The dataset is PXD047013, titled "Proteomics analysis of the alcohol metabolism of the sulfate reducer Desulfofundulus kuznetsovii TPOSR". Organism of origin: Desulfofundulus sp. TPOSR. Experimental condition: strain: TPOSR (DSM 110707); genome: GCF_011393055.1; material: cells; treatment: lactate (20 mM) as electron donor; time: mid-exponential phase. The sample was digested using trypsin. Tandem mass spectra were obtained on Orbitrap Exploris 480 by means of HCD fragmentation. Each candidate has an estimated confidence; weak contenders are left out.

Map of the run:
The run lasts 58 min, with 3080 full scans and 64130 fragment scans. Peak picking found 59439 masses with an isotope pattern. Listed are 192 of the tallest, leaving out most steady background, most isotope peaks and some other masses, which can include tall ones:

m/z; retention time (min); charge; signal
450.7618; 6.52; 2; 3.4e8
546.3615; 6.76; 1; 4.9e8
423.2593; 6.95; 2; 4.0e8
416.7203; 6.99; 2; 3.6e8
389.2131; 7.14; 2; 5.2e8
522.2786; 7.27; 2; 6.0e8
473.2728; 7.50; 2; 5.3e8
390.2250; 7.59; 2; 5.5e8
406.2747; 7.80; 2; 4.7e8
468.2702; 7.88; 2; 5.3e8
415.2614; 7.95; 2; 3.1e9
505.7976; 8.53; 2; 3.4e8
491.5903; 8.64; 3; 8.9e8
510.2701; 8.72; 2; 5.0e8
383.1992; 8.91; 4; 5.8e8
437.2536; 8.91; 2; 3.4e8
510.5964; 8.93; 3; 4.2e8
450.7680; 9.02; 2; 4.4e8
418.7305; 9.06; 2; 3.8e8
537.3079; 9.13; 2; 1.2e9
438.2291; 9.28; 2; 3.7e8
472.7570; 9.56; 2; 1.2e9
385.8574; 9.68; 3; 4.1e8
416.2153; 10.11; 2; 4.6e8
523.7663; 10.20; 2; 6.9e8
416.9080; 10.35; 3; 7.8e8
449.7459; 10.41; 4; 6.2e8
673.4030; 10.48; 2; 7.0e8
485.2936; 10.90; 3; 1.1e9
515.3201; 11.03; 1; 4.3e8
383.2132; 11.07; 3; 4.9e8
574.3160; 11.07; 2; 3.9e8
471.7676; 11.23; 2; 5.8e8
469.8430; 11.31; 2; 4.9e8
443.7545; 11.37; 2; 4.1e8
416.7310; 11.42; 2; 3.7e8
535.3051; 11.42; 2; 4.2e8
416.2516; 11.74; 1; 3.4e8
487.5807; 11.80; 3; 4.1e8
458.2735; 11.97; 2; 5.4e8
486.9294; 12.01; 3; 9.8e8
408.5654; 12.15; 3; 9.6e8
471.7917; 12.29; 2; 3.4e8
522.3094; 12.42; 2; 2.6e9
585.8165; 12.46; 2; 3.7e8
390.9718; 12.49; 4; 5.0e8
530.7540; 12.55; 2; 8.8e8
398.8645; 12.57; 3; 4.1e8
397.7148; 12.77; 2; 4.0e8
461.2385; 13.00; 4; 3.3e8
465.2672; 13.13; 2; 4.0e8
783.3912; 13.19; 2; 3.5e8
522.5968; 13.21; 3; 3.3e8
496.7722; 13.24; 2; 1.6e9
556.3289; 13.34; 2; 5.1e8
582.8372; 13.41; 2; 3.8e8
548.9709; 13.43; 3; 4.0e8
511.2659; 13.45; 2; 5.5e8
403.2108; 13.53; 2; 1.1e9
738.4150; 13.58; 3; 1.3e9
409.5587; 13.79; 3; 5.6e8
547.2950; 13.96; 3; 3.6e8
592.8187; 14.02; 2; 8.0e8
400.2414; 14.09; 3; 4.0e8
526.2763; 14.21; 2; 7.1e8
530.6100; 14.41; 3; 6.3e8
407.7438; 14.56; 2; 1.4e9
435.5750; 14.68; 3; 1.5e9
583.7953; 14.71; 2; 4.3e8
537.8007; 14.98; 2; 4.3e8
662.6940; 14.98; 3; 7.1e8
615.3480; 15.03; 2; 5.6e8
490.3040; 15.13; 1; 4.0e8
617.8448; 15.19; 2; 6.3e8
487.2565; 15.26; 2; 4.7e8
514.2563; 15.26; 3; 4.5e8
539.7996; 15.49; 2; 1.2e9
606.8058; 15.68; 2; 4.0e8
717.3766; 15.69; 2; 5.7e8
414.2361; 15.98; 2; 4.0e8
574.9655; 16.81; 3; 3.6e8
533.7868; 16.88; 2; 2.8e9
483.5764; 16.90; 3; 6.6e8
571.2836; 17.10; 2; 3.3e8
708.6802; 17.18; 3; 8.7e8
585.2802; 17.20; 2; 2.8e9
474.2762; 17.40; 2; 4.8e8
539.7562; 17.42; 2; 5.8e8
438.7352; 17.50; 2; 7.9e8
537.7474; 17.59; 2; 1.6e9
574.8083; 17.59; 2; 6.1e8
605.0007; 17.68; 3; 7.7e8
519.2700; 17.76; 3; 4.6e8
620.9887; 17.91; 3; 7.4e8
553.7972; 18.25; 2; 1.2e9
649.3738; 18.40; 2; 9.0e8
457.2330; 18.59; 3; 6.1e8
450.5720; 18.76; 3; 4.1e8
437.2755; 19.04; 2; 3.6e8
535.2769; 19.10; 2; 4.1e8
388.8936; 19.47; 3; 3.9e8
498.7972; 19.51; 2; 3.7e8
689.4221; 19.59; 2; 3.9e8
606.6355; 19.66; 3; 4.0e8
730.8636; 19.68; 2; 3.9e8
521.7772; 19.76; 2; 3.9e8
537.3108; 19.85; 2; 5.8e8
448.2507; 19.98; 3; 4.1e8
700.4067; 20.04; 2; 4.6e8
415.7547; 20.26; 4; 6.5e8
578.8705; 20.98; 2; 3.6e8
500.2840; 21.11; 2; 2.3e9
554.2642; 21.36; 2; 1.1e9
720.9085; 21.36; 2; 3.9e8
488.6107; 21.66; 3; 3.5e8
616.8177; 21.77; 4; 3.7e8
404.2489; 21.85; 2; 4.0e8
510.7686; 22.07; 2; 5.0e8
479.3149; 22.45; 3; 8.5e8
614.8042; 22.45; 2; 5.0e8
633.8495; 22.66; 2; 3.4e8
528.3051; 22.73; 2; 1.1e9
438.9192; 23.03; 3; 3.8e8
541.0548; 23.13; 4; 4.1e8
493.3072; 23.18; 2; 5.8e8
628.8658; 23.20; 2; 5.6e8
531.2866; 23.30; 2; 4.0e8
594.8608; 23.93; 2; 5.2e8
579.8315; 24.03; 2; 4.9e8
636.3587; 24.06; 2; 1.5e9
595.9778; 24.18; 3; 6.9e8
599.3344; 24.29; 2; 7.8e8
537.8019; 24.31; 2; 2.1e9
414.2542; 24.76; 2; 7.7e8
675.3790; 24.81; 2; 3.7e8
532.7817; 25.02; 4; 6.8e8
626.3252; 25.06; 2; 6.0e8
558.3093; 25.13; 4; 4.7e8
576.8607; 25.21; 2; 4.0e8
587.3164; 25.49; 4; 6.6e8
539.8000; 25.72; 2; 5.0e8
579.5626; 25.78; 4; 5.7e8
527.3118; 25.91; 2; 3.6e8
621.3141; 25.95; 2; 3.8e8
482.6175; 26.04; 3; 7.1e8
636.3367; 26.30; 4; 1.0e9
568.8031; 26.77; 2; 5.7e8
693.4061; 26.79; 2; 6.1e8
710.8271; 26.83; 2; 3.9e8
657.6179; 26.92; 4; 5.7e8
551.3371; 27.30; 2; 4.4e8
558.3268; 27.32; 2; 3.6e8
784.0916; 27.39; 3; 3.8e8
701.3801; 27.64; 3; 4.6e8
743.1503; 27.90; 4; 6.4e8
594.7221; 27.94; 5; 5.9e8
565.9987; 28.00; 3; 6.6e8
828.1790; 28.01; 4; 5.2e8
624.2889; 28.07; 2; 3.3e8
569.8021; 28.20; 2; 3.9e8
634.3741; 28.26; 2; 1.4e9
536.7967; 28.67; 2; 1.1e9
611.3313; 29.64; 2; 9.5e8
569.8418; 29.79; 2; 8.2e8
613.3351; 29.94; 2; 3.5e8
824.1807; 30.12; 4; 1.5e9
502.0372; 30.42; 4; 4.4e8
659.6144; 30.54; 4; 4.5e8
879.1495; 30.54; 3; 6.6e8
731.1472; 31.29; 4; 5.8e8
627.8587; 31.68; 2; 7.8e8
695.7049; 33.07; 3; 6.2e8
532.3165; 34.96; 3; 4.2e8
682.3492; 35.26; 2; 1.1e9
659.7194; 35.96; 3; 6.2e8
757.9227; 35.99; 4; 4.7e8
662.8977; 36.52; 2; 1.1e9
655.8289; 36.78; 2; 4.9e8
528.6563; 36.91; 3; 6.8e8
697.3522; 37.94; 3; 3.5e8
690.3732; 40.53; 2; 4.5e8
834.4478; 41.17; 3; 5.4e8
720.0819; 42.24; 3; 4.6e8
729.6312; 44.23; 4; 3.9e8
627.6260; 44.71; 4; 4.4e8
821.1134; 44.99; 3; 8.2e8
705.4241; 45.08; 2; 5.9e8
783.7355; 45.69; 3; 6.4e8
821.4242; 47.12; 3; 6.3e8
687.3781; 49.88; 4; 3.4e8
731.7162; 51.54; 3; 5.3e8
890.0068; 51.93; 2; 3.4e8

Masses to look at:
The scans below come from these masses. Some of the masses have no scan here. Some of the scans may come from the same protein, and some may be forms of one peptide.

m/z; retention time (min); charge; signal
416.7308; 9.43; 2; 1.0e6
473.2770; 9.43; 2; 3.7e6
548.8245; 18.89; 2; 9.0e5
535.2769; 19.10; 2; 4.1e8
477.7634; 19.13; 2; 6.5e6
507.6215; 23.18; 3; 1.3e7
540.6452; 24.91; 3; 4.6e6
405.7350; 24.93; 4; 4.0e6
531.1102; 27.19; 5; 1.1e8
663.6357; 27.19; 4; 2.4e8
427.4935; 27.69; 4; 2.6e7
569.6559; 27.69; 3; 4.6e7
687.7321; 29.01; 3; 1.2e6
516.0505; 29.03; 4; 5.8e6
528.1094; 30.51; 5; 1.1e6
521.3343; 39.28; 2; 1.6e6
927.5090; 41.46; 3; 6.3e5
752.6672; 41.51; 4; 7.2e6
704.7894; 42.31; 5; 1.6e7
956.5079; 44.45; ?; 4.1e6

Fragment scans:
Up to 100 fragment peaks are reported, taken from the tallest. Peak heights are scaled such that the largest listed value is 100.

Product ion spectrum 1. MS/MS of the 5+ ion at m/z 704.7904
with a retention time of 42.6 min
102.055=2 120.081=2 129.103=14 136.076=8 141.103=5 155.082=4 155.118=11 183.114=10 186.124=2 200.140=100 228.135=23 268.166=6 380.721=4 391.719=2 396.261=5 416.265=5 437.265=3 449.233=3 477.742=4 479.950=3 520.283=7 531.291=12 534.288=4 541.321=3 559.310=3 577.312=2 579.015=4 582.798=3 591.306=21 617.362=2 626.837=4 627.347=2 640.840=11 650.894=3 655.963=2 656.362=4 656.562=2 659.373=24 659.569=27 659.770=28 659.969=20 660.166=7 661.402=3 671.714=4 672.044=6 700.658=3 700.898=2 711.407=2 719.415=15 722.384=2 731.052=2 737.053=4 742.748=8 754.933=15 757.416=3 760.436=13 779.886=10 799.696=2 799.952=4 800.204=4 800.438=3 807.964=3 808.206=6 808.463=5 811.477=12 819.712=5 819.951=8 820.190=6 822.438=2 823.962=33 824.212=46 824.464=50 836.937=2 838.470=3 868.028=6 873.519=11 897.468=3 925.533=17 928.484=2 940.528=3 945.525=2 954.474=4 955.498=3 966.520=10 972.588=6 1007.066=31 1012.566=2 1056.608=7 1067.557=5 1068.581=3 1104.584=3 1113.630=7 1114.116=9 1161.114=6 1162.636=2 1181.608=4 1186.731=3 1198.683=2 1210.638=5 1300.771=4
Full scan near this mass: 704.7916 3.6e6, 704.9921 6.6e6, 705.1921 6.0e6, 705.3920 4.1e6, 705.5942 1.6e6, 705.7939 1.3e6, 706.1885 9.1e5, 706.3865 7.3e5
Peptide call: NIPGIKPMSADGLNVYDLLAHNTLVITKDAVAR
Match confidence: high
Source protein: Large ribosomal subunit protein uL4 (rplD, A0A1M6G7V7, Desulfofundulus thermosubterraneus)
Fragment matches:
136.076: immonium Y
155.082: internal PG
200.140: a(2)
228.135: b(2)
268.166: internal IPG
380.721: y(7)²⁺
396.261: internal PGIK
416.265: y(4)
437.265: y(8)²⁺
479.950: y(13)³⁺
531.291: y(5)
541.321: y(15)³⁺
579.015: y(16)³⁺
582.798: b(12)-NH3²⁺
591.306: b(12)²⁺
617.362: y(17)³⁺
650.894: y(12)²⁺
671.714: y(18)³⁺
672.044: y(18)³⁺ 13C
719.415: y(13)²⁺
742.748: y(20)³⁺
754.933: y(14)²⁺
760.436: y(7)
811.477: y(15)²⁺
868.028: y(16)²⁺
873.519: y(8)
925.533: y(17)²⁺
966.520: y(27)³⁺
972.588: y(9)
1007.066: y(18)²⁺
1056.608: y(19)²⁺
1113.630: y(20)²⁺
1181.608: b(12)
1186.731: y(11)
1198.683: y(22)²⁺
1300.771: y(12)

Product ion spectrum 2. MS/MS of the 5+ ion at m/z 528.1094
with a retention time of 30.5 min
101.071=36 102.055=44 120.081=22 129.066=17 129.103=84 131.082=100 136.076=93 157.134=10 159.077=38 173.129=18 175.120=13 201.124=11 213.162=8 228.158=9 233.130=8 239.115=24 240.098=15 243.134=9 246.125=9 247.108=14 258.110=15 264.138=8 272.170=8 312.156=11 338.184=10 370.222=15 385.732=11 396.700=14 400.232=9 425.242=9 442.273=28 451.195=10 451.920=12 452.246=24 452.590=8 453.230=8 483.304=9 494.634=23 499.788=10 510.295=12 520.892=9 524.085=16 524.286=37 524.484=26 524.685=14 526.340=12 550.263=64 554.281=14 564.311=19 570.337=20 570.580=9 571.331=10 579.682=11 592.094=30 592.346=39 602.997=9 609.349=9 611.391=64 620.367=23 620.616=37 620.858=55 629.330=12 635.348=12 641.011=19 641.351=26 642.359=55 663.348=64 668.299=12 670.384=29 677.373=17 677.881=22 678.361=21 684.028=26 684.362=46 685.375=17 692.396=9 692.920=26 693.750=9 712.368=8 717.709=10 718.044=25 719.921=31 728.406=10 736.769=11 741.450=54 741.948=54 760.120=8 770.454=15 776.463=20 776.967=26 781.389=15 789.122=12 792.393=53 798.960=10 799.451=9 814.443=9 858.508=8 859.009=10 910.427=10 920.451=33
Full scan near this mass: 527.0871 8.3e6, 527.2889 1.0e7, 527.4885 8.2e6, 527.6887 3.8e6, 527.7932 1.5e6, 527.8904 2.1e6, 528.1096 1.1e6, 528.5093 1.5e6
Peptide call: SALSAKVQDGKIVVLEDLKLEQPR
Match confidence: high
Source protein: Large ribosomal subunit protein uL4 (rplD, A0A1M6G7V7, Desulfofundulus thermosubterraneus)
Fragment matches:
101.071: immonium Q
102.055: immonium E
131.082: a(2)
159.077: b(2)
175.120: y(1)
272.170: y(2)
385.732: y(6)²⁺
400.232: y(3)
442.273: y(7)²⁺
499.788: y(8)²⁺
564.311: y(9)²⁺
579.682: y(15)³⁺
620.858: y(10)²⁺
642.359: y(5)
670.384: y(11)²⁺
719.921: y(12)²⁺
760.120: y(20)³⁺
770.454: y(6)
776.463: y(13)²⁺
776.967: y(13)²⁺ 13C
789.122: b(22)³⁺

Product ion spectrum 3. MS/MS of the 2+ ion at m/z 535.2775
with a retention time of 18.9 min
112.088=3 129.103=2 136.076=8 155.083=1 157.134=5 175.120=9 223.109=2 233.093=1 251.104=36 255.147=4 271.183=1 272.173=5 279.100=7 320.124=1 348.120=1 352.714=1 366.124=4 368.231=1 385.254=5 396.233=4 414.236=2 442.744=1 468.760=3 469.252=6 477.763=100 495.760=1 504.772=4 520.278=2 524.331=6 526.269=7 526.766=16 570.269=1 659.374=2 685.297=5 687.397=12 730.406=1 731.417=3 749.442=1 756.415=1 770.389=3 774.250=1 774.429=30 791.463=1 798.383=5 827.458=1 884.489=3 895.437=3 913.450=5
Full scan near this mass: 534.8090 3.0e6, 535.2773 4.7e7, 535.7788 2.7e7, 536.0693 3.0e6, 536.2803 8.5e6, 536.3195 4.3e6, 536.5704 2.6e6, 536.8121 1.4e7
Peptide call: DYSYRLPR
Match confidence: high
Source protein: Large ribosomal subunit protein uL4 (rplD, A0A1M6G7V7, Desulfofundulus thermosubterraneus)
Fragment matches:
112.088: immonium R-NH3
136.076: immonium Y
175.120: y(1)
251.104: a(2)
255.147: y(2)-NH3
271.183: y(4)²⁺
272.173: y(2)
279.100: b(2)
348.120: b(3)-H2O
352.714: y(5)²⁺
368.231: y(3)-NH3
385.254: y(3)
396.233: y(6)²⁺
468.760: y(7)-H2O²⁺
469.252: y(7)-NH3²⁺
477.763: y(7)²⁺
524.331: y(4)-NH3
526.269: p-H2O²⁺
526.766: p-NH3²⁺
570.269: internal YSYR
685.297: b(5)
687.397: y(5)-NH3
770.389: a(6)
774.429: y(6)-NH3
791.463: y(6)
798.383: b(6)
895.437: b(7)

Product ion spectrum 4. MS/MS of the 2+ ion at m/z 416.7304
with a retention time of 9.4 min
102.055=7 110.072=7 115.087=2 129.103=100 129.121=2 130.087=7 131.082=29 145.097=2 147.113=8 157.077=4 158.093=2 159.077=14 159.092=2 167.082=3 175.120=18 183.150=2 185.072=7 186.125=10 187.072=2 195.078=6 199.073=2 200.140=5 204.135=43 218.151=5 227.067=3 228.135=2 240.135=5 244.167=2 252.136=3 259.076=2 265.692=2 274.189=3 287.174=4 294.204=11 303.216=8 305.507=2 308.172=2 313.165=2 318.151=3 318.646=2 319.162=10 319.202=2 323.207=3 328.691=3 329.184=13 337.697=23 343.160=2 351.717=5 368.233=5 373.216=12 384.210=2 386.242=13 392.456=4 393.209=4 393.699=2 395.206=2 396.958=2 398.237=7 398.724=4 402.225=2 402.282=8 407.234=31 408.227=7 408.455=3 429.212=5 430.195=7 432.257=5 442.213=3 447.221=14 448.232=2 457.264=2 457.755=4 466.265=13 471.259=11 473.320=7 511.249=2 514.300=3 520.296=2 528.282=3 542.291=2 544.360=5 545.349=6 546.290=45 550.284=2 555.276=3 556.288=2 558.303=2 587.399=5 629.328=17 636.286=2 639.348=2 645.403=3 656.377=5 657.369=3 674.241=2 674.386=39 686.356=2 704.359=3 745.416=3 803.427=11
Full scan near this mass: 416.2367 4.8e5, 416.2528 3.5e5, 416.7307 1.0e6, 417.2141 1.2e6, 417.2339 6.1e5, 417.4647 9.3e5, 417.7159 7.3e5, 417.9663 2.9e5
Peptide call: SAKVQDGK
Match confidence: high
Source protein: Large ribosomal subunit protein uL4 (rplD, A0A1M6G7V7, Desulfofundulus thermosubterraneus)
Fragment matches:
129.103: y(1)-H2O
130.087: y(1)-NH3
131.082: a(2)
147.113: y(1)
159.077: b(2)
186.125: y(2)-H2O
200.140: internal AK
204.135: y(2)
228.135: internal VQ
287.174: b(3)
319.162: y(3)
328.691: y(6)-H2O²⁺
329.184: y(6)-NH3²⁺
337.697: y(6)²⁺
343.160: internal VQD
368.233: b(4)-H2O
373.216: y(7)²⁺
386.242: b(4)
429.212: y(4)-H2O
430.195: y(4)-NH3
447.221: y(4)
471.259: internal KVQD
514.300: b(5)
528.282: y(5)-H2O
546.290: y(5)
629.328: b(6)
656.377: y(6)-H2O
674.386: y(6)
686.356: b(7)

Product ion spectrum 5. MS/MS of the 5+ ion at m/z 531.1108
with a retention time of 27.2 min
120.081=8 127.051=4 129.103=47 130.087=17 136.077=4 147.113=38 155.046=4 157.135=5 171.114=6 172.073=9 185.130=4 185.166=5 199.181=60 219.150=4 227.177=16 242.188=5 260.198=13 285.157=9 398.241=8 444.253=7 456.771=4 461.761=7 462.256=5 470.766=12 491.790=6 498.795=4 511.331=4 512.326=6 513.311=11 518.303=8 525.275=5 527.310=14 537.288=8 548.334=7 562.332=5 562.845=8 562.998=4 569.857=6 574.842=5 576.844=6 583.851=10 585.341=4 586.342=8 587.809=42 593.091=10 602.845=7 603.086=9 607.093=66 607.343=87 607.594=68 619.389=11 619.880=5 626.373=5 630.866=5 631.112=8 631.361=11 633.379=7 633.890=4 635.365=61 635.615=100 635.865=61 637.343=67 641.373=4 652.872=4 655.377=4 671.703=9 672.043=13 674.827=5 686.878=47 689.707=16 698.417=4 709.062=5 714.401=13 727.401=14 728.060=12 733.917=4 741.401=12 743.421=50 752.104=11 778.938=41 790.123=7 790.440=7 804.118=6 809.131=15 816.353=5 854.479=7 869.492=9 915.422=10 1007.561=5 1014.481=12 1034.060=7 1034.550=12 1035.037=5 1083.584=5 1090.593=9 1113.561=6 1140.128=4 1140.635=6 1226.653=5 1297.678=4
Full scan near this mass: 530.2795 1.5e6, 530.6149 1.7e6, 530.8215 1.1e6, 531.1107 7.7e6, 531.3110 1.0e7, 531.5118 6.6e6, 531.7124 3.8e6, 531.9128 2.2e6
Peptide call: ILGNLKVNDKALVVTADREENVIK
Match confidence: high
Source protein: Large ribosomal subunit protein uL4 (rplD, A0A1M6G7V7, Desulfofundulus thermosubterraneus)
Fragment matches:
129.103: y(1)-H2O
130.087: y(1)-NH3
147.113: y(1)
199.181: a(2)
227.177: b(2)
242.188: y(2)-H2O
260.198: y(2)
285.157: internal LGN
398.241: b(4)
444.253: y(7)²⁺
511.331: b(5)
537.288: y(9)²⁺
548.334: b(10)²⁺
562.332: y(15)³⁺
574.842: b(11)-H2O²⁺
583.851: b(11)²⁺
587.809: y(10)²⁺
637.343: y(11)²⁺
671.703: y(18)³⁺
672.043: y(18)³⁺ 13C
686.878: y(12)²⁺
714.401: y(19)³⁺
743.421: y(13)²⁺
752.104: y(20)³⁺
778.938: y(14)²⁺
790.123: y(21)³⁺
809.131: y(22)³⁺
869.492: y(7)-H2O

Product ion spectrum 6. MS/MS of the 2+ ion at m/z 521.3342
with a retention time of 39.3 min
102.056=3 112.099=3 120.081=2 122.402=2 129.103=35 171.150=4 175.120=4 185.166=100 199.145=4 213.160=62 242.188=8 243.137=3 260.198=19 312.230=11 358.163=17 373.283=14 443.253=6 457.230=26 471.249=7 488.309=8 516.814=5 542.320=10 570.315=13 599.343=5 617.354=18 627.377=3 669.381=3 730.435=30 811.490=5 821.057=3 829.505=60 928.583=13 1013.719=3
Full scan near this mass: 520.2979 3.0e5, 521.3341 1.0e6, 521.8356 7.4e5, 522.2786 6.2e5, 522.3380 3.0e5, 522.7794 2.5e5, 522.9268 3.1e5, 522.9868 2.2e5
Peptide call: IVVLEDLKL
Match confidence: high
Source protein: Large ribosomal subunit protein uL4 (rplD, A0A1M6G7V7, Desulfofundulus thermosubterraneus)
Fragment matches:
102.056: immonium E
171.150: internal VV-CO
185.166: a(2)
199.145: internal VV
213.160: b(2)
242.188: y(2)-H2O
243.137: internal LE
260.198: y(2)
312.230: b(3)
358.163: internal LED
373.283: y(3)
457.230: internal VLED
471.249: internal LEDL
488.309: y(4)
599.343: y(5)-H2O
617.354: y(5)
669.381: b(6)
730.435: y(6)
811.490: y(7)-H2O
829.505: y(7)
928.583: y(8)

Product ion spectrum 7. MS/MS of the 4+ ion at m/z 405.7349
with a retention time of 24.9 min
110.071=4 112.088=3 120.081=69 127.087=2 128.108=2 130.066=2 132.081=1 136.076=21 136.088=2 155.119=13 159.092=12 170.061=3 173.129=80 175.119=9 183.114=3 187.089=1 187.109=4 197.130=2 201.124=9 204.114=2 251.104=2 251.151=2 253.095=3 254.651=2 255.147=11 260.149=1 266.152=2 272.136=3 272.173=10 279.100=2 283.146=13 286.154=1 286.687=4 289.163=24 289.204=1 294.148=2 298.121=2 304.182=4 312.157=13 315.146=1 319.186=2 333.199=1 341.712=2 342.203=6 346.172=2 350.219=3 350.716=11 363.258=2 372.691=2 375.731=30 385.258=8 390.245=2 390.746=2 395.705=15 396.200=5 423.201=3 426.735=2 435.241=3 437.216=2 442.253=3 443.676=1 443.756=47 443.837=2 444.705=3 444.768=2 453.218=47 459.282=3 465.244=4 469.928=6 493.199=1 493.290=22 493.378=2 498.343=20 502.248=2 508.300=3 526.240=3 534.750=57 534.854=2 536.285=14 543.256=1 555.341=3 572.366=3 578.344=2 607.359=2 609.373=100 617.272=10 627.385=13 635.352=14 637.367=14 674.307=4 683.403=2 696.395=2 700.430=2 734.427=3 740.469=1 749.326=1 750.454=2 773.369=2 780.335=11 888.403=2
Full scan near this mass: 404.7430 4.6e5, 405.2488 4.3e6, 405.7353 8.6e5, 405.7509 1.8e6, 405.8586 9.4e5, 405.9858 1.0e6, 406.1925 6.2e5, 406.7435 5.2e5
Peptide call: VLHDAVVWQLAGRR
Match confidence: high
Source protein: Large ribosomal subunit protein uL4 (rplD, A0A1M6G7V7, Desulfofundulus thermosubterraneus)
Fragment matches:
110.071: immonium H
112.088: immonium R-NH3
159.092: immonium W
175.119: y(1)
286.687: y(5)²⁺
342.203: y(6)-NH3²⁺
350.219: b(3)
350.716: y(6)²⁺
423.201: internal HDAV
435.241: y(7)-NH3²⁺
437.216: internal LHDA
442.253: y(4)-NH3
443.756: y(7)²⁺
459.282: y(4)
465.244: b(4)
469.928: y(12)³⁺
493.290: y(8)²⁺
536.285: b(5)
555.341: y(5)-NH3
572.366: y(5)
578.344: y(10)²⁺
607.359: a(6)
635.352: b(6)
683.403: y(6)-NH3
700.430: y(6)
734.427: b(7)

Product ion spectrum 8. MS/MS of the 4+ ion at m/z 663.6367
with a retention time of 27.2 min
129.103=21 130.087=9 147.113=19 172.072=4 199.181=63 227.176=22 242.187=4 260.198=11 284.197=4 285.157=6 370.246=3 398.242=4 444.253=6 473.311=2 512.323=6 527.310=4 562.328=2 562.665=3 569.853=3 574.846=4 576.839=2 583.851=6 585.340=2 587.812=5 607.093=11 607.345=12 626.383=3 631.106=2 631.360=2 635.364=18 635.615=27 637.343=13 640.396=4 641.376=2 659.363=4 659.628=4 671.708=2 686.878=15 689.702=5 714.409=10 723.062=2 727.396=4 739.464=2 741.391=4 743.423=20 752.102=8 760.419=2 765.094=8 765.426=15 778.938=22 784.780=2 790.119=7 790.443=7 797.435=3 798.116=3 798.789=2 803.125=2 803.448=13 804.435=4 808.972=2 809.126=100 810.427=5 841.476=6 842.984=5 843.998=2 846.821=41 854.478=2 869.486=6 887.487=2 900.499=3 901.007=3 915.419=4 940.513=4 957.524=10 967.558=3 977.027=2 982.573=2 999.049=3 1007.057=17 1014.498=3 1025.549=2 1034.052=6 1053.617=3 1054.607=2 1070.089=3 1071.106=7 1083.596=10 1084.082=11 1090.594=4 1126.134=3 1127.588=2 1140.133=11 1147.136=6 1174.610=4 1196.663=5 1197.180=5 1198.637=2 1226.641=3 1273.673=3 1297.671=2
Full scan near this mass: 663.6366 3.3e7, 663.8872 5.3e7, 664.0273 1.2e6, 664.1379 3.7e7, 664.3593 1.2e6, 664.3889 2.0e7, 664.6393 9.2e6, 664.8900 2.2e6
Same neutral mass as scan 5, at another charge and at about the same time. Shared peaks include that scan's y(13)²⁺, y(14)²⁺, y(15)³⁺, y(18)³⁺, y(19)³⁺, y(20)³⁺, y(21)³⁺ and y(22)³⁺.
Peptide call: ILGNLKVNDKALVVTADREENVIK
Match confidence: high
Source protein: Large ribosomal subunit protein uL4 (rplD, A0A1M6G7V7, Desulfofundulus thermosubterraneus)
Fragment matches:
129.103: y(1)-H2O
130.087: y(1)-NH3
147.113: y(1)
172.072: internal GN
199.181: a(2)
227.176: b(2)
242.187: y(2)-H2O
260.198: y(2)
284.197: b(3)
285.157: internal LGN
370.246: a(4)
398.242: b(4)
444.253: y(7)²⁺
473.311: y(4)
562.328: y(15)³⁺
562.665: y(15)³⁺ 13C
574.846: b(11)-H2O²⁺
583.851: b(11)²⁺
587.812: y(10)²⁺
607.093: y(22)⁴⁺
607.345: y(22)⁴⁺ 13C
635.364: y(23)⁴⁺
635.615: y(23)⁴⁺ 13C
637.343: y(11)²⁺
640.396: b(12)²⁺
671.708: y(18)³⁺
686.878: y(12)²⁺
714.409: y(19)³⁺
739.464: b(14)²⁺
743.423: y(13)²⁺
752.102: y(20)³⁺
765.094: b(21)³⁺
765.426: b(21)³⁺ 13C
778.938: y(14)²⁺
790.119: y(21)³⁺
798.116: b(22)³⁺
809.126: y(22)³⁺
842.984: y(15)²⁺
846.821: y(23)³⁺
869.486: y(7)-H2O
900.499: y(16)²⁺
901.007: y(16)²⁺ 13C
957.524: y(17)²⁺
967.558: b(9)
1007.057: y(18)²⁺
1071.106: y(19)²⁺
1147.136: b(21)²⁺
1174.610: y(10)
1196.663: b(22)²⁺
1273.673: y(11)

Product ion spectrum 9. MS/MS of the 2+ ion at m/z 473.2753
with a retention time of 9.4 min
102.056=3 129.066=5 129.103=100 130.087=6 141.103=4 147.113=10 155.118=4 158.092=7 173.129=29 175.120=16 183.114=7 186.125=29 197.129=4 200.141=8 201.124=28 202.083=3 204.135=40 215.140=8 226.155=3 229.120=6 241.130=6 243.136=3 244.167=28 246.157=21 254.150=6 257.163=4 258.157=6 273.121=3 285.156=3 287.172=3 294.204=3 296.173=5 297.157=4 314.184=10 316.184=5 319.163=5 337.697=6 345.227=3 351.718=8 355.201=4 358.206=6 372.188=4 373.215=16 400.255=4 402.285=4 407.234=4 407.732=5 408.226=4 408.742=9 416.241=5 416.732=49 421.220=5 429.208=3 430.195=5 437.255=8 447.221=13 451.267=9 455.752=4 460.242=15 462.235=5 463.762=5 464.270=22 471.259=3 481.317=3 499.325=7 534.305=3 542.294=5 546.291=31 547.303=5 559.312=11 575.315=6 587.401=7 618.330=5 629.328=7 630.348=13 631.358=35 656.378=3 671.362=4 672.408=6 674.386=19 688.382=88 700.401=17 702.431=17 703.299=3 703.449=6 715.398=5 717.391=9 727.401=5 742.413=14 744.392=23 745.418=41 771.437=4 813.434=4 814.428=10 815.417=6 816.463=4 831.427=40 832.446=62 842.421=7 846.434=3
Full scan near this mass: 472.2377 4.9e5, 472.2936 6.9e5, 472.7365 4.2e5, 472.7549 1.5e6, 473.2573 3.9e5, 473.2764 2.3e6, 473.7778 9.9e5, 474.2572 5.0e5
Compared with scan 4, this peptide measures about 113.09 Da heavier. The two peak together, so the shorter may have broken off the longer in the ion source. The peaks in common include that scan's y(1), y(2), y(3), y(4), y(5), y(6), y(6)²⁺ and y(7)²⁺. Moved by the same mass: scan 4's b(3) to 400.255 (b(4) here), b(4) to 499.325 (b(5) here), b(6) to 742.413 (b(7) here).
Peptide call: LSAKVQDGK
Match confidence: high
Source protein: Large ribosomal subunit protein uL4 (rplD, A0A1M6G7V7, Desulfofundulus thermosubterraneus)
Fragment matches:
129.103: y(1)-H2O
130.087: y(1)-NH3
147.113: y(1)
173.129: a(2)
183.114: b(2)-H2O
186.125: y(2)-H2O
200.141: internal AK
201.124: b(2)
204.135: y(2)
244.167: a(3)
254.150: b(3)-H2O
287.172: internal SAK
319.163: y(3)
337.697: y(6)²⁺
373.215: y(7)²⁺
400.255: b(4)
416.732: y(8)²⁺
429.208: y(4)-H2O
430.195: y(4)-NH3
447.221: y(4)
464.270: p-H2O²⁺
471.259: internal KVQD
481.317: b(5)-H2O
499.325: b(5)
546.291: y(5)
656.378: y(6)-H2O
674.386: y(6)
742.413: b(7)
745.418: y(7)

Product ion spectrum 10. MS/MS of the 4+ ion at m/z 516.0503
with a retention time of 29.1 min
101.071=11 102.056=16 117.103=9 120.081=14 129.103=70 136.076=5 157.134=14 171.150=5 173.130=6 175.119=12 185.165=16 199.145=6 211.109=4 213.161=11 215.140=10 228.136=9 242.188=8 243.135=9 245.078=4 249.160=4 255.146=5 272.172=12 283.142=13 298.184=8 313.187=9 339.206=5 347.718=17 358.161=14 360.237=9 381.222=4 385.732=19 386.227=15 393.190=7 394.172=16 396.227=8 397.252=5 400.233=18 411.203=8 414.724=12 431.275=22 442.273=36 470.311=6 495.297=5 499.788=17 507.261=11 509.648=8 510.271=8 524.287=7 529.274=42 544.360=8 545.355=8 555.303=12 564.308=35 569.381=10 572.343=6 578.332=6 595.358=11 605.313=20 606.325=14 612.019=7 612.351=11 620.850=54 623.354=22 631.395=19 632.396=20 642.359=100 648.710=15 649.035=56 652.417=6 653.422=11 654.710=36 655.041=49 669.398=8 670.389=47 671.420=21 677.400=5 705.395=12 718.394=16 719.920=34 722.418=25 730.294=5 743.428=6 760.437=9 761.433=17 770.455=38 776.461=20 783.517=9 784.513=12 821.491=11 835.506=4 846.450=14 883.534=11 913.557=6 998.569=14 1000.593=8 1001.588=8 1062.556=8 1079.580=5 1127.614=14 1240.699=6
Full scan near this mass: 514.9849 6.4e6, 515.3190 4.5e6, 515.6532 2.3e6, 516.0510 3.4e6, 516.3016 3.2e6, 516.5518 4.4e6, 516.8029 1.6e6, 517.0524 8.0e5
Relative to scan 2, this peptide measures about 575.34 Da lighter. Recurring here: that scan's y(6)²⁺, y(7)²⁺, y(8)²⁺, y(9)²⁺, y(10)²⁺, y(11)²⁺, y(12)²⁺ and y(13)²⁺.
Peptide call: VQD(-18.01)GKIVVLEDLKLEQPR
Match confidence: fairly high
Source protein: Large ribosomal subunit protein uL4 (rplD, A0A1M6G7V7, Desulfofundulus thermosubterraneus)
Fragment matches:
101.071: immonium Q
102.056: immonium E
171.150: internal VV-CO
175.119: y(1)
185.165: internal IV-CO
199.145: internal VV
211.109: b(2)-NH3
213.161: internal IV
215.140: internal LE-CO
228.136: b(2)
242.188: internal KI
243.135: internal LE
245.078: internal ED
255.146: y(2)-NH3
272.172: y(2)
283.142: internal D(-18.01)GK
358.161: internal LED
385.732: y(6)²⁺
396.227: internal D(-18.01)GKI
400.233: y(3)
411.203: internal QD(-18.01)GK
442.273: y(7)²⁺
499.788: y(8)²⁺
510.271: b(5)
529.274: y(4)
555.303: y(9)-H2O²⁺
564.308: y(9)²⁺
595.358: a(6)
606.325: b(6)-NH3
612.019: y(16)³⁺
612.351: y(16)³⁺ 13C
620.850: y(10)²⁺
623.354: b(6)
642.359: y(5)
654.710: y(17)³⁺
655.041: y(17)³⁺ 13C
670.389: y(11)²⁺
705.395: b(7)-NH3
719.920: y(12)²⁺
722.418: b(7)
770.455: y(6)
776.461: y(13)²⁺
821.491: b(8)
883.534: y(7)
998.569: y(8)
1127.614: y(9)
1240.699: y(10)

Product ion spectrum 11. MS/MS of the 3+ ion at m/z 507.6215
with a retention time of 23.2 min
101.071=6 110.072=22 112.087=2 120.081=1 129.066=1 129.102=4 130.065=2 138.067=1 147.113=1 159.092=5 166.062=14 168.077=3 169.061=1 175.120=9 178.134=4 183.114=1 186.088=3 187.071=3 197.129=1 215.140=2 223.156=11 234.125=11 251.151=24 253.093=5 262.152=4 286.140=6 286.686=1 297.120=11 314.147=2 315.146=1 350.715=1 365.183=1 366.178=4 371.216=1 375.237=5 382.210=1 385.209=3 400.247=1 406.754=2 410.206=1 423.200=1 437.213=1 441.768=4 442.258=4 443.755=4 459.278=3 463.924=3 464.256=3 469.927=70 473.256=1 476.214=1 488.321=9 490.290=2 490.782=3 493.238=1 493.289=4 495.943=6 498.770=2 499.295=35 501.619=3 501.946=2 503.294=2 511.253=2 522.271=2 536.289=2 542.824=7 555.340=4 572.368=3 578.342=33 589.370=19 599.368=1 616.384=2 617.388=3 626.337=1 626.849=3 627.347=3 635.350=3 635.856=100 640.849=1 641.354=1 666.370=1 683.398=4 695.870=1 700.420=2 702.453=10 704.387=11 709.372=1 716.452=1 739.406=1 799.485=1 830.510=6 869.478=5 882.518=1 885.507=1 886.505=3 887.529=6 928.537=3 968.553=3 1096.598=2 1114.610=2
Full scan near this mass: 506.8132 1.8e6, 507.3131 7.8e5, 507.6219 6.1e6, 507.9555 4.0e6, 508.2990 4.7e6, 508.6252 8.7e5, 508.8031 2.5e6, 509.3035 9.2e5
Against scan 7, the neutral mass is about 99.07 Da lighter. Recurring here: scan 7's y(5), y(5)²⁺, y(6), y(6)²⁺, y(7)²⁺, y(8)²⁺, y(10)²⁺ and y(12)³⁺. Moved by the same mass: that scan's b(3) to 251.151 (b(2) here), b(4) to 366.178 (b(3) here), b(5) to 437.213 (b(4) here), b(6) to 536.289 (b(5) here), b(7) to 635.350 (b(6) here).
Peptide call: LHDAVVWQLAGRR
Match confidence: high
Source protein: Large ribosomal subunit protein uL4 (rplD, A0A1M6G7V7, Desulfofundulus thermosubterraneus)
Fragment matches:
101.071: immonium Q
110.072: immonium H
112.087: immonium R-NH3
129.066: internal AG
159.092: immonium W
175.120: y(1)
187.071: internal DA
223.156: a(2)
251.151: b(2)
253.093: internal HD
286.140: internal DAV
286.686: y(5)²⁺
315.146: internal WQ
350.715: y(6)²⁺
366.178: b(3)
371.216: y(3)-NH3
385.209: internal DAVV
423.200: internal HDAV
437.213: b(4)
442.258: y(4)-NH3
443.755: y(7)²⁺
459.278: y(4)
469.927: y(12)³⁺
493.289: y(8)²⁺
501.619: p-H2O³⁺
501.946: p-NH3³⁺
536.289: b(5)
542.824: y(9)²⁺
555.340: y(5)-NH3
572.368: y(5)
578.342: y(10)²⁺
626.849: y(11)-H2O²⁺
627.347: y(11)-NH3²⁺
635.350: b(6)
635.856: y(11)²⁺
683.398: y(6)-NH3
695.870: y(12)-NH3²⁺
700.420: y(6)
704.387: y(12)²⁺
869.478: y(7)-NH3
886.505: y(7)
968.553: y(8)-NH3

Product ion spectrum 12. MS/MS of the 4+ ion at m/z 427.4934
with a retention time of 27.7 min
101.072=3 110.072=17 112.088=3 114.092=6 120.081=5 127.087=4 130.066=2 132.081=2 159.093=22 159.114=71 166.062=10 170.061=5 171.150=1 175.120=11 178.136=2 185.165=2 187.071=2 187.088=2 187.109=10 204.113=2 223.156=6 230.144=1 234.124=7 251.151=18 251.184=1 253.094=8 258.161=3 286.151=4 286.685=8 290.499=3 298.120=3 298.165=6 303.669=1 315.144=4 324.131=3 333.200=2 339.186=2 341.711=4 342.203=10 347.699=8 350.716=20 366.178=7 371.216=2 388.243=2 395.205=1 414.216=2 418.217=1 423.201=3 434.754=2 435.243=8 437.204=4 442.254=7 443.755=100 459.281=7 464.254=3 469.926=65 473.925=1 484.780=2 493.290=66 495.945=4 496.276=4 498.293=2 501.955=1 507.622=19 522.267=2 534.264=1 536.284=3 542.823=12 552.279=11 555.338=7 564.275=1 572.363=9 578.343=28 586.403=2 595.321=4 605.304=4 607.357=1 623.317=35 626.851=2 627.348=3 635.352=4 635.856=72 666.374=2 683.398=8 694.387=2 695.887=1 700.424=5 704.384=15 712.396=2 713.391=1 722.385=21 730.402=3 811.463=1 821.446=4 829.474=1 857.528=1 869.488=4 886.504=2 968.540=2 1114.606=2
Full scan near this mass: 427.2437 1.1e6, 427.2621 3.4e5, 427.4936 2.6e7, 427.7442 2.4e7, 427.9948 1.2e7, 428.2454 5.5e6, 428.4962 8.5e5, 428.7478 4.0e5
Relative to scan 7, this peptide measures about 87.03 Da heavier. The peaks in common include that scan's y(5), y(5)²⁺, y(6), y(6)²⁺, y(7)²⁺, y(8)²⁺, y(10)²⁺ and y(12)³⁺. Shifted by that mass: that scan's b(4) to 552.279 (b(5) here), b(5) to 623.317 (b(6) here), b(6) to 722.385 (b(7) here), b(7) to 821.446 (b(8) here).
Peptide call: SVLHDAVVWQLAGRR
Match confidence: high
Source protein: Large ribosomal subunit protein uL4 (rplD, A0A1M6G7V7, Desulfofundulus thermosubterraneus)
Fragment matches:
101.072: immonium Q
110.072: immonium H
112.088: immonium R-NH3
159.093: immonium W
159.114: a(2)
175.120: y(1)
187.071: internal DA
187.109: b(2)
223.156: internal LH-CO
230.144: y(4)²⁺
251.151: internal LH
253.094: internal HD
286.685: y(5)²⁺
315.144: internal WQ
324.131: internal HDA
342.203: y(6)-NH3²⁺
350.716: y(6)²⁺
366.178: internal LHD
371.216: y(3)-NH3
388.243: y(3)
414.216: internal VWQ
423.201: internal HDAV
435.243: y(7)-NH3²⁺
442.254: y(4)-NH3
443.755: y(7)²⁺
459.281: y(4)
469.926: y(12)³⁺
484.780: y(8)-NH3²⁺
493.290: y(8)²⁺
507.622: y(13)³⁺
534.264: b(5)-H2O
542.823: y(9)²⁺
552.279: b(5)
555.338: y(5)-NH3
572.363: y(5)
578.343: y(10)²⁺
595.321: a(6)
605.304: b(6)-H2O
623.317: b(6)
626.851: y(11)-H2O²⁺
627.348: y(11)-NH3²⁺
635.856: y(11)²⁺
683.398: y(6)-NH3
694.387: a(7)
700.424: y(6)
704.384: y(12)²⁺
722.385: b(7)
821.446: b(8)
886.504: y(7)
968.540: y(8)-NH3

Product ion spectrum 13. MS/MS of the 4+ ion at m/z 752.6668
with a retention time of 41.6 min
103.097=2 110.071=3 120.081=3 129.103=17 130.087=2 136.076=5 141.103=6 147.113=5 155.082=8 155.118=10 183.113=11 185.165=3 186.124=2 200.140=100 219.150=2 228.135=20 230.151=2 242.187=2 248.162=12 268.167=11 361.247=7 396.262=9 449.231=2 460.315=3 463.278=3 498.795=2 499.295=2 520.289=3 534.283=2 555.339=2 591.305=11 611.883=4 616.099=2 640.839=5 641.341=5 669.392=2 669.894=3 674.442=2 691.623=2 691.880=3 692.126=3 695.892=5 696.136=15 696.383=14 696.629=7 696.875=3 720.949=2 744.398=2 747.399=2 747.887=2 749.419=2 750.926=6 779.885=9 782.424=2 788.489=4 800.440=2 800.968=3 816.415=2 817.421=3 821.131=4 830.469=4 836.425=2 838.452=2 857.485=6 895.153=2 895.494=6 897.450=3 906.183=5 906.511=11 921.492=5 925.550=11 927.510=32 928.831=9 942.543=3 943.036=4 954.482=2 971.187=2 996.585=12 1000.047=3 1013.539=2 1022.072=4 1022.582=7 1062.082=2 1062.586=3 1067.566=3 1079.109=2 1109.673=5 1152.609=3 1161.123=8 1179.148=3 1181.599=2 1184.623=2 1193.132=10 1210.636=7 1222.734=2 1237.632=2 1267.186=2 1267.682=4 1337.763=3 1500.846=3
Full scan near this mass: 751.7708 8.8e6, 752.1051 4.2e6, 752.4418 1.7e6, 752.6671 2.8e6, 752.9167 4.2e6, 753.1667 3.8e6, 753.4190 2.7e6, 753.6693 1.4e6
Against scan 1, this peptide measures about 512.28 Da lighter. Recurring here: scan 1's b(2), b(12) and b(12)²⁺. Shifted by that mass: that scan's y(7) to 248.162 (y(2) here), y(8) to 361.247 (y(3) here), y(9) to 460.315 (y(4) here), y(11) to 674.442 (y(6) here), y(12) to 788.489 (y(7) here).
Peptide call: NIPGIKPMSADGLNVYDLLAHNTLVITK
Match confidence: high
Source protein: Large ribosomal subunit protein uL4 (rplD, A0A1M6G7V7, Desulfofundulus thermosubterraneus)
Fragment matches:
110.071: immonium H
129.103: y(1)-H2O
130.087: y(1)-NH3
136.076: immonium Y
147.113: y(1)
155.082: internal PG
200.140: a(2)
228.135: b(2)
230.151: y(2)-H2O
242.187: internal IK
248.162: y(2)
268.167: internal IPG
361.247: y(3)
396.262: internal PGIK
460.315: y(4)
463.278: y(8)²⁺
498.795: y(9)²⁺
499.295: y(9)²⁺ 13C
555.339: y(10)²⁺
591.305: b(12)²⁺
611.883: y(11)²⁺
669.392: y(12)²⁺
669.894: y(12)²⁺ 13C
674.442: y(6)
750.926: y(13)²⁺
788.489: y(7)
838.452: y(23)³⁺
857.485: y(15)²⁺
895.153: y(25)³⁺
895.494: y(25)³⁺ 13C
921.492: b(9)-NH3
925.550: y(8)
927.510: y(26)³⁺
942.543: y(17)²⁺
943.036: y(17)²⁺ 13C
996.585: y(9)
1000.047: y(18)²⁺
1109.673: y(10)
1181.599: b(12)
1184.623: y(22)-NH3²⁺
1193.132: y(22)²⁺
1500.846: y(13)

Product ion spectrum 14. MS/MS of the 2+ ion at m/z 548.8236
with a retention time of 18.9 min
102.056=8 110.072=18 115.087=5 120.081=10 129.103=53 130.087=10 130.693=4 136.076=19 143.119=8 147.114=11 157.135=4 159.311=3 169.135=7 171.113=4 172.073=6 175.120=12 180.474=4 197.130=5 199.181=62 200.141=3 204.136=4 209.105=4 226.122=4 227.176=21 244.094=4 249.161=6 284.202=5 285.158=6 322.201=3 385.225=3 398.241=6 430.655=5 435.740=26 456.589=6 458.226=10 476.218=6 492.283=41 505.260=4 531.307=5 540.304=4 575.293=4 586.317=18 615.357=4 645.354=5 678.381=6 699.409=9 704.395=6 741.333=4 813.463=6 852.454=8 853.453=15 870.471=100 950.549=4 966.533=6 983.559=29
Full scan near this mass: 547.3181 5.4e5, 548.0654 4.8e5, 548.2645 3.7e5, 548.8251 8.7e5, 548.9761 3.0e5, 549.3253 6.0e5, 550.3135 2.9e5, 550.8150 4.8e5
Peptide call: ILGNLKVDD(-18.01)K
Match confidence: medium
Other candidates: ILGNLKVD(-18.01)DK [very low]
The fragments leave the site open.
Source protein: Large ribosomal subunit protein uL4 (rplD, A0A1M6G7V7, Desulfofundulus thermosubterraneus) (or a close relative)
Fragment matches (best match):
129.103: y(1)-H2O
130.087: y(1)-NH3
143.119: internal LG-CO
147.114: y(1)
171.113: internal LG
172.073: internal GN
199.181: a(2)
226.122: y(2)-H2O
227.176: b(2)
284.202: b(3)
285.158: internal LGN
398.241: b(4)
435.740: y(8)²⁺
458.226: y(4)
492.283: y(9)²⁺
540.304: p-NH3²⁺
586.317: y(5)
699.409: y(6)
813.463: y(7)
852.454: y(8)-H2O
853.453: y(8)-NH3
870.471: y(8)
950.549: b(9)
966.533: y(9)-NH3
983.559: y(9)

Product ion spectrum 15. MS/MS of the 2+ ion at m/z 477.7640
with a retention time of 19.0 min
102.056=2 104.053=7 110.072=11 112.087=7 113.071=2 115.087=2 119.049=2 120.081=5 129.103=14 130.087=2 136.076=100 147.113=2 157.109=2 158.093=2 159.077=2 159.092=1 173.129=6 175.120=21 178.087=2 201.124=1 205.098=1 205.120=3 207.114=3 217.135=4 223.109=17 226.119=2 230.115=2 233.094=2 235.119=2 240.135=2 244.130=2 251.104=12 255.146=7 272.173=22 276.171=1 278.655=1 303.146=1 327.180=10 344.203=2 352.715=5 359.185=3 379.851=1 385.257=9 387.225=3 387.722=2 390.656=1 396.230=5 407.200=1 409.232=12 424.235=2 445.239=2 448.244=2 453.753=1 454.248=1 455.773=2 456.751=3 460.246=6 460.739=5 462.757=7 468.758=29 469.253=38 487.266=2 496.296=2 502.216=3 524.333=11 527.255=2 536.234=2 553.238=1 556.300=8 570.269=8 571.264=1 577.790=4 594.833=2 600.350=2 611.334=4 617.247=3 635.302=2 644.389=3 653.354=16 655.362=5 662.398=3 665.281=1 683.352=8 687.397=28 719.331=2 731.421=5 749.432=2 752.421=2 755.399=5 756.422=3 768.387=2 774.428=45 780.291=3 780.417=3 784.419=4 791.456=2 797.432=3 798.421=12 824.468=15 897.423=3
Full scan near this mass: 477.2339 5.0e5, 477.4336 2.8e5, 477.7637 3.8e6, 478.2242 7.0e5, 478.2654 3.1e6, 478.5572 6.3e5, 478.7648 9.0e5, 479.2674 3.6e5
Against scan 3, the neutral mass is about 115.03 Da lighter. The peaks in common include that scan's y(1), y(2), y(3), y(5)²⁺, y(6) and y(6)²⁺. Moved by the same mass: scan 3's b(5) to 570.269 (b(4) here), b(6) to 683.352 (b(5) here).
Peptide call: YSYRLPR
Match confidence: fairly high
Source protein: Large ribosomal subunit protein uL4 (rplD, A0A1M6G7V7, Desulfofundulus thermosubterraneus)
Fragment matches:
112.087: immonium R-NH3
136.076: immonium Y
157.109: y(1)-H2O
158.093: y(1)-NH3
175.120: y(1)
223.109: a(2)
233.094: b(2)-H2O
251.104: b(2)
255.146: y(2)-NH3
272.173: y(2)
344.203: y(5)-NH3²⁺
352.715: y(5)²⁺
385.257: y(3)
387.225: y(6)-H2O²⁺
387.722: y(6)-NH3²⁺
396.230: y(6)²⁺
468.758: p-H2O²⁺
469.253: p-NH3²⁺
524.333: y(4)-NH3
553.238: b(4)-NH3
570.269: b(4)
655.362: a(5)
683.352: b(5)
687.397: y(5)-NH3
774.428: y(6)-NH3
791.456: y(6)

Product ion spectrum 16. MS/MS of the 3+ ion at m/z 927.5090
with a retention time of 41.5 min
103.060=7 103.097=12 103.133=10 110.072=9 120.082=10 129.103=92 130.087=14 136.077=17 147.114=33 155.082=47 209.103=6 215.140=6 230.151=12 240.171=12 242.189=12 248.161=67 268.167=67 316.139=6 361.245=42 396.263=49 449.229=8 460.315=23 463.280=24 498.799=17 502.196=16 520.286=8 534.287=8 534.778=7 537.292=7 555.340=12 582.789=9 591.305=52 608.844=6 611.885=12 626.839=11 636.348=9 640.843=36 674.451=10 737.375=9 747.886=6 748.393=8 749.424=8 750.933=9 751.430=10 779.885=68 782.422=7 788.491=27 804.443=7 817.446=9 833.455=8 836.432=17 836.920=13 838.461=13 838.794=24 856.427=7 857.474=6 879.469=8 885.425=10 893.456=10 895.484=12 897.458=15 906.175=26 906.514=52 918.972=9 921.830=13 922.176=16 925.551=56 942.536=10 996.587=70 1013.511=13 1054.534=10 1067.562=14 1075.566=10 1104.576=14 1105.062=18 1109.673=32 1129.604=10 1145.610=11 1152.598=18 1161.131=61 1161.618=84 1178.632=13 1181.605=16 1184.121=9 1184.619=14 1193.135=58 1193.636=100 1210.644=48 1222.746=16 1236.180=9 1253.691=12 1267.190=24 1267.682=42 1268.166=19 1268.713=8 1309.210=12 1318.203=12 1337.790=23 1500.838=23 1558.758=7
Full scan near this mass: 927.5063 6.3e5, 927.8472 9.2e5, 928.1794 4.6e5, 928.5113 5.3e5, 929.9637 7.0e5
Compared with scan 13, the neutral mass is about 227.13 Da lighter. The peaks in common include scan 13's y(10)²⁺, y(11)²⁺, y(13), y(13)²⁺, y(15)²⁺, y(17)²⁺, y(22)²⁺ and y(23)³⁺.
Peptide call: PGIKPMSADGLNVYDLLAHNTLVITK
Match confidence: high
Source protein: Large ribosomal subunit protein uL4 (rplD, A0A1M6G7V7, Desulfofundulus thermosubterraneus)
Fragment matches:
110.072: immonium H
129.103: y(1)-H2O
130.087: y(1)-NH3
136.077: immonium Y
147.114: y(1)
155.082: b(2)
209.103: internal AH
215.140: internal TL
230.151: y(2)-H2O
240.171: a(3)
242.189: internal IK
248.161: y(2)
268.167: b(3)
361.245: y(3)
396.263: b(4)
449.229: b(9)²⁺
460.315: y(4)
463.280: y(8)²⁺
498.799: y(9)²⁺
502.196: internal PMSAD
534.287: b(11)²⁺
555.340: y(10)²⁺
582.789: b(12)-NH3²⁺
591.305: b(12)²⁺
611.885: y(11)²⁺
640.843: b(13)²⁺
674.451: y(6)
750.933: y(13)²⁺
751.430: y(13)²⁺ 13C
779.885: b(15)²⁺
782.422: b(8)
788.491: y(7)
836.432: b(16)²⁺
838.461: y(23)³⁺
838.794: y(23)³⁺ 13C
857.474: y(15)²⁺
897.458: b(9)
921.830: p-NH3³⁺
925.551: y(8)
942.536: y(17)²⁺
996.587: y(9)
1067.562: b(11)
1104.576: b(21)²⁺
1109.673: y(10)
1152.598: b(22)-NH3²⁺
1181.605: b(12)
1184.121: y(22)-H2O²⁺
1184.619: y(22)-NH3²⁺
1193.135: y(22)²⁺
1193.636: y(22)²⁺ 13C
1210.644: b(23)²⁺
1222.746: y(11)
1267.190: b(24)²⁺
1267.682: b(24)²⁺ 13C
1309.210: b(25)-NH3²⁺
1337.790: y(12)
1500.838: y(13)
1558.758: b(15)

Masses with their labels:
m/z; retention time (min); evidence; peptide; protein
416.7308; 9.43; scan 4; SAKVQDGK; rplD
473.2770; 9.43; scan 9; LSAKVQDGK; rplD
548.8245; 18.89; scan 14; ILGNLKVDD(-18.01)K (site uncertain); rplD (or a close relative)
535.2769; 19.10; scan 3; DYSYRLPR; rplD
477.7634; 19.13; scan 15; YSYRLPR; rplD
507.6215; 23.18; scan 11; LHDAVVWQLAGRR; rplD
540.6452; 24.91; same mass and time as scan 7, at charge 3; VLHDAVVWQLAGRR; rplD
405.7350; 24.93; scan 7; VLHDAVVWQLAGRR; rplD
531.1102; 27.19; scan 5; ILGNLKVNDKALVVTADREENVIK; rplD
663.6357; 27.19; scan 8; ILGNLKVNDKALVVTADREENVIK; rplD
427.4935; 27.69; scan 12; SVLHDAVVWQLAGRR; rplD
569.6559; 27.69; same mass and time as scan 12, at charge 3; SVLHDAVVWQLAGRR; rplD
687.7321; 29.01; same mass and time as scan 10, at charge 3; VQD(-18.01)GKIVVLEDLKLEQPR; rplD
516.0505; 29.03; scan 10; VQD(-18.01)GKIVVLEDLKLEQPR; rplD
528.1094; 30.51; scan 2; SALSAKVQDGKIVVLEDLKLEQPR; rplD
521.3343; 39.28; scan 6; IVVLEDLKL; rplD
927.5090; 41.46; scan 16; PGIKPMSADGLNVYDLLAHNTLVITK; rplD
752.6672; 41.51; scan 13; NIPGIKPMSADGLNVYDLLAHNTLVITK; rplD
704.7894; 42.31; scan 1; NIPGIKPMSADGLNVYDLLAHNTLVITKDAVAR; rplD
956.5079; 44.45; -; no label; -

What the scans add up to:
- Scans 1, 2, 3, 4, 5, 6, 7, 8, 9, 10, 11, 12, 13, 14, 15 and 16: 15 peptides of Large ribosomal subunit protein uL4 (rplD, A0A1M6G7V7, Desulfofundulus thermosubterraneus). These scans cover residues 31-45, 96-103, 112-135, 142-165 and 169-201 of its 208 residues. 1 of the peptides could also come from a close relative.